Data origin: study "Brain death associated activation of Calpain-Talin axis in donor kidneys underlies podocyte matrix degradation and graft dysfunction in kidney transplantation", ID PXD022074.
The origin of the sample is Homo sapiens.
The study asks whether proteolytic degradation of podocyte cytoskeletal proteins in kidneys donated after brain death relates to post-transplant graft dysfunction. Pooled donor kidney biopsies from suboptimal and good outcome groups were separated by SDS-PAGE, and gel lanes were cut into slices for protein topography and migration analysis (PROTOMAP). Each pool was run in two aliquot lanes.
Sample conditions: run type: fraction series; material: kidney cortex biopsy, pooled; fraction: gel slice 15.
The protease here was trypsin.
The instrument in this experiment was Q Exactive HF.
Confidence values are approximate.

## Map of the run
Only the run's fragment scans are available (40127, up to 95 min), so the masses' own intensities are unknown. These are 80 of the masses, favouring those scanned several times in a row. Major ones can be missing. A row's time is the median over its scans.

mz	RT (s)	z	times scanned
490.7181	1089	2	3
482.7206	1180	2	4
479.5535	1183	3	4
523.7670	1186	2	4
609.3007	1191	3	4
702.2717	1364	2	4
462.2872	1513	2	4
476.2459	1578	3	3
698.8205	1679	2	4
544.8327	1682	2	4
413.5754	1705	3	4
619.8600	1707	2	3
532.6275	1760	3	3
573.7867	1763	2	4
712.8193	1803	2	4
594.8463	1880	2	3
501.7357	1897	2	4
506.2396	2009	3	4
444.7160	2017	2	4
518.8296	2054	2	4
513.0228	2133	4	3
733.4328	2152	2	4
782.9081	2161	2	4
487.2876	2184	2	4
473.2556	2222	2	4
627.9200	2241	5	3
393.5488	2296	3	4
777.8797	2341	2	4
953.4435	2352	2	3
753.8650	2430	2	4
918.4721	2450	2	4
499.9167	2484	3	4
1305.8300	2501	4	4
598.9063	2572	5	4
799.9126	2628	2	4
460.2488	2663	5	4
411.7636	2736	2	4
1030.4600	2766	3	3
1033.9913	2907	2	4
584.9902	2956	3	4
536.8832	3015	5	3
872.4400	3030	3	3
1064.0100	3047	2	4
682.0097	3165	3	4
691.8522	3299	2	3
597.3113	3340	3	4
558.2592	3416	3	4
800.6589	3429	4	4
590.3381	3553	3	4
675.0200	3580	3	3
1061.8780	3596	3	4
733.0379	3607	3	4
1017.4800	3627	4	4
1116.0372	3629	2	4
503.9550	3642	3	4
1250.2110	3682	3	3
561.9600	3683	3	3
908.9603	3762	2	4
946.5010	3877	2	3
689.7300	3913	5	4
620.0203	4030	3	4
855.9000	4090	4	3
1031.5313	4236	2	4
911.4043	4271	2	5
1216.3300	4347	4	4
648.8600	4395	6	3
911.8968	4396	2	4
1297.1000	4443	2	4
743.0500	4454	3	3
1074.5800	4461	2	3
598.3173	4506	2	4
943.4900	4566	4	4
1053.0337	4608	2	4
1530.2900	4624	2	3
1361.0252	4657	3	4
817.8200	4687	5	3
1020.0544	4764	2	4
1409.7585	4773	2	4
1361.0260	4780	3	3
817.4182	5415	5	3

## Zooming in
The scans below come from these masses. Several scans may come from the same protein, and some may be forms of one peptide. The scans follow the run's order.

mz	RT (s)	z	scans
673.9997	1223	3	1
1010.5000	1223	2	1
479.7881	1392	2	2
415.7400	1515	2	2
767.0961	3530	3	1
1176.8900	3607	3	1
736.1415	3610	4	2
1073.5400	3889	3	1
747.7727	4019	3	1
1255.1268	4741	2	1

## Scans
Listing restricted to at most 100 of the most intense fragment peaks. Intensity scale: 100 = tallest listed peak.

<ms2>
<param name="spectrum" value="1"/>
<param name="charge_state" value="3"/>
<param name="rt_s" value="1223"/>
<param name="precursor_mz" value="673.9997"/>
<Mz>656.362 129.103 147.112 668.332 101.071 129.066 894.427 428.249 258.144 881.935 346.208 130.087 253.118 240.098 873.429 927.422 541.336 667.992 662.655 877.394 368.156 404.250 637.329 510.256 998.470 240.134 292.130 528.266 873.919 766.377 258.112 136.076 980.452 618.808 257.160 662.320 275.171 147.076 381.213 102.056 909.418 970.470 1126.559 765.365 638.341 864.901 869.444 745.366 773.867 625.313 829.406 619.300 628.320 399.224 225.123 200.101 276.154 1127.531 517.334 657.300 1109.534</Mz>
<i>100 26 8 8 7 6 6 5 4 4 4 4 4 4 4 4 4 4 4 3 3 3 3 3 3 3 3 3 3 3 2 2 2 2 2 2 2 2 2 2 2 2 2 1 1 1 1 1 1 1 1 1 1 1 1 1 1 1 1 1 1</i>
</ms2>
ID: EQQQREQAKQEYQAQK (almost certain, 99%)
Source protein: Small ribosomal subunit protein mS27 (MRPS27, Q92552)
Peak assignments: 101.071 -> Imm-Q, 102.056 -> a1, 129.103 -> y1-H2O, 130.087 -> y1-NH3, 136.076 -> Imm-Y, 147.112 -> y1, 240.098 -> b2-H2O, 257.160 -> y2-H2O, 258.112 -> b2, 258.144 -> y2-NH3, 275.171 -> y2, 346.208 -> y3, 368.156 -> b3-H2O, 618.808 -> b10-H2O++, 619.300 -> b10-NH3++, 637.329 -> y5, 667.992 -> p-H2O+++, 668.332 -> p-NH3+++, 745.366 -> y12-NH3++, 765.365 -> b12-NH3++, 766.377 -> y6, 773.867 -> b12++, 864.901 -> b14-NH3++, 873.429 -> b14++, 877.394 -> y7-NH3, 881.935 -> y14++, 894.427 -> y7, 909.418 -> b7-H2O, 927.422 -> b7, 970.470 -> a8, 980.452 -> b8-H2O, 998.470 -> b8, 1109.534 -> b9-NH3, 1126.559 -> b9

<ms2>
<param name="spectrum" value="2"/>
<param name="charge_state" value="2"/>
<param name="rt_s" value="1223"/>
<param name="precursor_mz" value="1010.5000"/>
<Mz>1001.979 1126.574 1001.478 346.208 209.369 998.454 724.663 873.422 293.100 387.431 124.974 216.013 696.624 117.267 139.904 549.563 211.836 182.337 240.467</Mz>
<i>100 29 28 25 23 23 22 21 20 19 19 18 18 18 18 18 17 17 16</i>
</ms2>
Same neutral mass as scan 1, at another charge and at about the same time. Recurring here: that scan's b8, b9, b14++ and y3.
ID: EQQQREQAKQEYQAQK (highly likely, 90%)
Source protein: Small ribosomal subunit protein mS27 (MRPS27, Q92552)
Peak assignments: 346.208 -> y3, 873.422 -> b14++, 998.454 -> b8, 1001.478 -> p-H2O++, 1001.979 -> p-NH3++, 1126.574 -> b9

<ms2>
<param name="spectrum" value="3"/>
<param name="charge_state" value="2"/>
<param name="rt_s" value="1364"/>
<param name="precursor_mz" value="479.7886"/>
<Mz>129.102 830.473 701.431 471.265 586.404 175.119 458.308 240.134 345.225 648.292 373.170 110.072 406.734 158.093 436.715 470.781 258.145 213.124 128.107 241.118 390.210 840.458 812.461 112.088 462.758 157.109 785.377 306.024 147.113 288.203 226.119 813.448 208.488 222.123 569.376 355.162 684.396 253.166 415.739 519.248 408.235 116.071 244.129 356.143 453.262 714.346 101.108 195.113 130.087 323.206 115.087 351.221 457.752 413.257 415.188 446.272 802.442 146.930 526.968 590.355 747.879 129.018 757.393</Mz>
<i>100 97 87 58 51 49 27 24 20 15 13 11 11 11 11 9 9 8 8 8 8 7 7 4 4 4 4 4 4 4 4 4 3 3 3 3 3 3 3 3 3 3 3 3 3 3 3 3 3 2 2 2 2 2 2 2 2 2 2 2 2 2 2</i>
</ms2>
ID: KEDKLGIR (almost certain, 99%)
Source protein: Short-chain specific acyl-CoA dehydrogenase, mitochondrial (ACADS, P16219)
Peak assignments: 101.108 -> a1, 112.088 -> Imm-R-NH3, 157.109 -> y1-H2O, 158.093 -> y1-NH3, 175.119 -> y1, 240.134 -> b2-H2O, 241.118 -> b2-NH3, 244.129 -> int(DK), 258.145 -> b2, 288.203 -> y2, 345.225 -> y3, 351.221 -> y6++, 355.162 -> b3-H2O, 356.143 -> b3-NH3, 373.170 -> b3, 406.734 -> y7-H2O++, 415.739 -> y7++, 458.308 -> y4, 470.781 -> p-H2O++, 569.376 -> y5-NH3, 586.404 -> y5, 701.431 -> y6, 812.461 -> y7-H2O, 813.448 -> y7-NH3, 830.473 -> y7

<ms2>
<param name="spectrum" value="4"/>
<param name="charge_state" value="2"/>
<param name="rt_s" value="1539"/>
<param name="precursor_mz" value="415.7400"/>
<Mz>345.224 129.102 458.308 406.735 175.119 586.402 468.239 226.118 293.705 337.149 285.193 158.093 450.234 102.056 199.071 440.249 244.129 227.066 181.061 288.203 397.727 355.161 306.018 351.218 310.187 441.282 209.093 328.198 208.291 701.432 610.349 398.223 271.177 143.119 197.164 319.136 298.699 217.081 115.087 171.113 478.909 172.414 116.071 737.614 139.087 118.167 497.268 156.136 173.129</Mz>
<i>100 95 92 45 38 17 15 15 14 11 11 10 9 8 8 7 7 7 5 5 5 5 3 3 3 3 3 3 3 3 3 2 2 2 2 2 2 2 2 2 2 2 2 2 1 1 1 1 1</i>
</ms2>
Relative to scan 3, this peptide measures about 128.10 Da lighter. Shared peaks include that scan's y1, y2, y3, y4, y5, y6 and y6++.
ID: EDKLGIR (almost certain, 99%)
Source protein: Short-chain specific acyl-CoA dehydrogenase, mitochondrial (ACADS, P16219) (or a close relative)
Peak assignments: 102.056 -> a1, 143.119 -> int(LG-CO), 158.093 -> y1-NH3, 171.113 -> int(LG), 175.119 -> y1, 217.081 -> a2, 227.066 -> b2-H2O, 244.129 -> int(DK), 271.177 -> y2-NH3, 285.193 -> y5-NH3++, 288.203 -> y2, 293.705 -> y5++, 328.198 -> y3-NH3, 345.224 -> y3, 351.218 -> y6++, 355.161 -> b3-H2O, 406.735 -> p-H2O++, 441.282 -> y4-NH3, 458.308 -> y4, 586.402 -> y5, 701.432 -> y6

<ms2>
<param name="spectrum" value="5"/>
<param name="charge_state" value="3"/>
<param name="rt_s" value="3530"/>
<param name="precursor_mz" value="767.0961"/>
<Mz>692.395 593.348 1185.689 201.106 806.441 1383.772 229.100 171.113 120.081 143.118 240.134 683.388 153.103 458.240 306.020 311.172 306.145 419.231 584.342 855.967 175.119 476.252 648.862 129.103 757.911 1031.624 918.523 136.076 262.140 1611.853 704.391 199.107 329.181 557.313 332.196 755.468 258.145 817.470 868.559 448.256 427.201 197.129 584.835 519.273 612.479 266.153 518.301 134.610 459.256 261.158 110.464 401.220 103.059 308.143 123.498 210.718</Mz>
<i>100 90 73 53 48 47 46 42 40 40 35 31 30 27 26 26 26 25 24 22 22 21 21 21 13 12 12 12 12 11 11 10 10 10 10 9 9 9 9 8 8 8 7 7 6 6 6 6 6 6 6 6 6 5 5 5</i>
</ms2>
ID: GISAFLVPMPTPGLTLGKKEDK (almost certain, 99%)
Source protein: Short-chain specific acyl-CoA dehydrogenase, mitochondrial (ACADS, P16219)
Peak assignments: 120.081 -> Imm-F, 129.103 -> y1-H2O, 143.118 -> a2, 153.103 -> b2-H2O, 171.113 -> b2, 197.129 -> int(VP), 199.107 -> int(PT), 201.106 -> int(PM-CO), 229.100 -> int(PM), 240.134 -> b3-H2O, 258.145 -> b3, 261.158 -> int(FL), 262.140 -> y2, 306.145 -> int(SAF), 311.172 -> b4-H2O, 329.181 -> b4, 332.196 -> int(AFL), 419.231 -> int(ISAF), 427.201 -> int(PMPT), 448.256 -> a5, 458.240 -> b5-H2O, 476.252 -> b5, 519.273 -> y4, 584.342 -> y11-H2O++, 584.835 -> y11-NH3++, 593.348 -> y11++, 683.388 -> y13-H2O++, 692.395 -> y13++, 704.391 -> y6, 757.911 -> y14++, 806.441 -> y15++, 817.470 -> y7, 855.967 -> y16++, 918.523 -> y8, 1031.624 -> y9, 1185.689 -> y11, 1383.772 -> y13, 1611.853 -> y15

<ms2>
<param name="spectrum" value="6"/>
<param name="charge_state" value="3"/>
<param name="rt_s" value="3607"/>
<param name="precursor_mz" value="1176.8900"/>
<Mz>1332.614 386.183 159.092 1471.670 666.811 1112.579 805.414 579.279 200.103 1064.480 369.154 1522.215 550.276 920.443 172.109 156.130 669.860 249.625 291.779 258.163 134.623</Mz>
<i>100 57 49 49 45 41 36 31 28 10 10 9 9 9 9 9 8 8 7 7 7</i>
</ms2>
ID: QAWVTPFTSGDKIGC[Carbamidomethyl]FALSEPGNGSDAGAASTTAR selected as M+1 (about even, 60%)
Source protein: Short-chain specific acyl-CoA dehydrogenase, mitochondrial (ACADS, P16219), if the peptide is right
Peak assignments: 159.092 -> Imm-W, 172.109 -> a2, 200.103 -> b2, 369.154 -> b3-NH3, 386.183 -> b3, 666.811 -> y15++, 805.414 -> y9, 920.443 -> y10, 1332.614 -> y15, 1471.670 -> y30++, 1522.215 -> y31++

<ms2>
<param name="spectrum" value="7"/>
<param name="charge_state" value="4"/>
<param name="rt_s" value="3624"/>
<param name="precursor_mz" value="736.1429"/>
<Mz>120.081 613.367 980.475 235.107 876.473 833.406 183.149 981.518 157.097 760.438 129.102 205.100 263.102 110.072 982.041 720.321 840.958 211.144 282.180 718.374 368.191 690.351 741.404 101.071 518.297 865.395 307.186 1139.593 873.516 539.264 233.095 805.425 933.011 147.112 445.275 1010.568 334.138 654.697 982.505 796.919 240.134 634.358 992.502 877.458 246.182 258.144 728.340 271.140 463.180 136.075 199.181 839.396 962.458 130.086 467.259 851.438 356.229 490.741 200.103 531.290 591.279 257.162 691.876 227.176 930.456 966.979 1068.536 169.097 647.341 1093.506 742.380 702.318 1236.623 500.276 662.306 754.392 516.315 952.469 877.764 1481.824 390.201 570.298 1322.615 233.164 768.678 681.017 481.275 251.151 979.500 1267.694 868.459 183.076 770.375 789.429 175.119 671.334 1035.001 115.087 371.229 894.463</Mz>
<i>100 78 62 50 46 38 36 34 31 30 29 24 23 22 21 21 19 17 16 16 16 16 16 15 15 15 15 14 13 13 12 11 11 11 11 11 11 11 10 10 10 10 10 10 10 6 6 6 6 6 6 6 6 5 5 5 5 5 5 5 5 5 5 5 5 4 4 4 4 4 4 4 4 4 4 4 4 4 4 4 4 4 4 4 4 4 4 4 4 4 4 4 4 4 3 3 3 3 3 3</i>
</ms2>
ID: DFAEKELFPIAAQVDKEHLFPAAQVK (almost certain, 99%)
Source protein: Short-chain specific acyl-CoA dehydrogenase, mitochondrial (ACADS, P16219)
Peak assignments: 101.071 -> Imm-Q, 110.072 -> Imm-H, 120.081 -> Imm-F, 129.102 -> y1-H2O, 130.086 -> y1-NH3, 147.112 -> y1, 169.097 -> int(PA), 183.149 -> int(PI-CO), 200.103 -> int(AQ), 211.144 -> int(PI), 235.107 -> a2, 240.134 -> int(PAA), 246.182 -> y2, 251.151 -> int(HL), 258.144 -> int(EK), 263.102 -> b2, 271.140 -> int(AAQ), 282.180 -> int(PIA), 307.186 -> y6++, 334.138 -> b3, 356.229 -> y3-H2O, 368.191 -> int(PAAQ), 371.229 -> int(KEL), 390.201 -> int(ELF), 445.275 -> y4, 463.180 -> b4, 467.259 -> int(PAAQV), 481.275 -> int(PIAAQ), 490.741 -> b8++, 516.315 -> y5, 518.297 -> int(KELF), 539.264 -> b9++, 591.279 -> b5, 613.367 -> y6, 634.358 -> y11++, 654.697 -> y18+++, 690.351 -> b18+++, 691.876 -> y12++, 702.318 -> b6-H2O, 720.321 -> b6, 741.404 -> y13++, 760.438 -> y7, 796.919 -> y14-NH3++, 805.425 -> y14++, 833.406 -> b7, 840.958 -> y15++, 873.516 -> y8, 876.473 -> y16++, 933.011 -> y17++, 952.469 -> a8, 962.458 -> b8-H2O, 980.475 -> b8, 1010.568 -> y9, 1035.001 -> b18++, 1267.694 -> y11, 1481.824 -> y13

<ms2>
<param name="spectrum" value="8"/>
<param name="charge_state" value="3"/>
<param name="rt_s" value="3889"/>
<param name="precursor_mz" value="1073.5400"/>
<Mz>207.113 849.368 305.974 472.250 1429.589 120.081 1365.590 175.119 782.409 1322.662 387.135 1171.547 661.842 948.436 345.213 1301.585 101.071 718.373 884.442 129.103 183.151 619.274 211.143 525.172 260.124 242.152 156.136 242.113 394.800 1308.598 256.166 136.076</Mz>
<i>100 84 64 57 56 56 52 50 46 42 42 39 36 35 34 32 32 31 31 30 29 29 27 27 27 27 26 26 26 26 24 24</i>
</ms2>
ID: LAASEAATAISHQAIQILGGM[Oxidation]GYVTEM[Oxidation]PAER (about even, 40%)
Source protein: Short-chain specific acyl-CoA dehydrogenase, mitochondrial (ACADS, P16219), if the peptide is right
Peak assignments: 101.071 -> Imm-Q, 136.076 -> Imm-Y, 175.119 -> y1, 256.166 -> b3, 472.250 -> y4, 661.842 -> b14++, 718.373 -> b15++, 782.409 -> b16++, 849.368 -> y7, 884.442 -> y8-CH4SO, 948.436 -> y8, 1322.662 -> b14, 1429.589 -> y13

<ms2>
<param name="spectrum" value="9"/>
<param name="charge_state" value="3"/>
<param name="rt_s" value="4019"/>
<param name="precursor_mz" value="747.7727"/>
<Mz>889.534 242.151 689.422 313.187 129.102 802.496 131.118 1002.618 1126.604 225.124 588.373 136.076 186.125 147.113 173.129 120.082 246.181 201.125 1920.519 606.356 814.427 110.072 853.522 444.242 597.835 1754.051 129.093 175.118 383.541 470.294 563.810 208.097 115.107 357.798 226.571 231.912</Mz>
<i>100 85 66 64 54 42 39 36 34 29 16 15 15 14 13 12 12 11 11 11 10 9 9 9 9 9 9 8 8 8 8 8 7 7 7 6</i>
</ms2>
ID: LQALGKIESEGLLSLTTQLVK (almost certain, 99%)
Source protein: Small ribosomal subunit protein mS27 (MRPS27, Q92552)
Peak assignments: 129.102 -> y1-H2O, 147.113 -> y1, 173.129 -> int(LS-CO), 186.125 -> int(GK), 201.125 -> int(LS), 225.124 -> b2-NH3, 242.151 -> b2, 246.181 -> y2, 313.187 -> b3, 444.242 -> int(LTTQ), 470.294 -> y4-NH3, 563.810 -> b11++, 588.373 -> y5, 689.422 -> y6, 802.496 -> y7, 853.522 -> b8, 889.534 -> y8, 1002.618 -> y9, 1126.604 -> b11

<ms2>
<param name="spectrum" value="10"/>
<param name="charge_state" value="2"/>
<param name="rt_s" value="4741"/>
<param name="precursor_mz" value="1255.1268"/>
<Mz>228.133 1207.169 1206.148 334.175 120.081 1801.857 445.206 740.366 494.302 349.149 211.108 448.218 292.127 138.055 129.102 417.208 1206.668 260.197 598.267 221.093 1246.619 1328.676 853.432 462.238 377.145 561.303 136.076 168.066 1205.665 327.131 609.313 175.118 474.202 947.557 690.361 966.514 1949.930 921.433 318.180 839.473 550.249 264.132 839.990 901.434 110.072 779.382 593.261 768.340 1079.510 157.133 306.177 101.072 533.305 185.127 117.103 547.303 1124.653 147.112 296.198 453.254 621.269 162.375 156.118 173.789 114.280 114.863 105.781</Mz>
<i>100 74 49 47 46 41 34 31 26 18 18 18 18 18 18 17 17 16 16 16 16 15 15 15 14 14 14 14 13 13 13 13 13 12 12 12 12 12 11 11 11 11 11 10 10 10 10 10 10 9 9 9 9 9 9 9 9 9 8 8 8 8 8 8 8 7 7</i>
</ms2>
ID: VQYGIFPDNFTFNLLMDSFIK (almost certain, 99%)
Source protein: Small ribosomal subunit protein mS27 (MRPS27, Q92552)
Peak assignments: 120.081 -> Imm-F, 129.102 -> y1-H2O, 136.076 -> Imm-Y, 147.112 -> y1, 211.108 -> b2-NH3, 228.133 -> b2, 260.197 -> y2, 318.180 -> int(GIF), 327.131 -> int(PDN), 334.175 -> int(YGI), 349.149 -> int(QYG), 377.145 -> int(DNF), 448.218 -> b4, 494.302 -> y4, 533.305 -> a5, 561.303 -> b5, 609.313 -> y5, 690.361 -> b6-H2O, 740.366 -> y6, 853.432 -> y7, 901.434 -> y15++, 966.514 -> y8, 1246.619 -> p-NH3++, 1328.676 -> y11, 1801.857 -> y15

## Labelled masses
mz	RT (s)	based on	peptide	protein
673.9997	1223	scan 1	EQQQREQAKQEYQAQK	MRPS27
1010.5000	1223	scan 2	EQQQREQAKQEYQAQK	MRPS27
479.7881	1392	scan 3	KEDKLGIR	ACADS
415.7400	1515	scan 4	EDKLGIR	ACADS (or a close relative)
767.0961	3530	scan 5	GISAFLVPMPTPGLTLGKKEDK	ACADS
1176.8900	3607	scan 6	QAWVTPFTSGDKIGC[Carbamidomethyl]FALSEPGNGSDAGAASTTAR selected as M+1 (uncertain)	ACADS, if the peptide is right
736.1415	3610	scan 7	DFAEKELFPIAAQVDKEHLFPAAQVK	ACADS
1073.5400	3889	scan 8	LAASEAATAISHQAIQILGGM[Oxidation]GYVTEM[Oxidation]PAER (only a guess)	ACADS, if the peptide is right
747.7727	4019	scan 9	LQALGKIESEGLLSLTTQLVK	MRPS27
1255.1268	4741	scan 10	VQYGIFPDNFTFNLLMDSFIK	MRPS27

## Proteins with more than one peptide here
- Scans 1, 2, 9 and 10: 3 peptides of Small ribosomal subunit protein mS27 (MRPS27, Q92552). These scans cover residues 133-153, 341-361 and 393-408 of its 414 residues.
- Scans 3, 4, 5 and 7: 4 peptides of Short-chain specific acyl-CoA dehydrogenase, mitochondrial (ACADS, P16219). These scans cover residues 47-72 and 209-234 of its 412 residues. 1 of the peptides could also come from a close relative. Scans 6 and 8 may belong here too.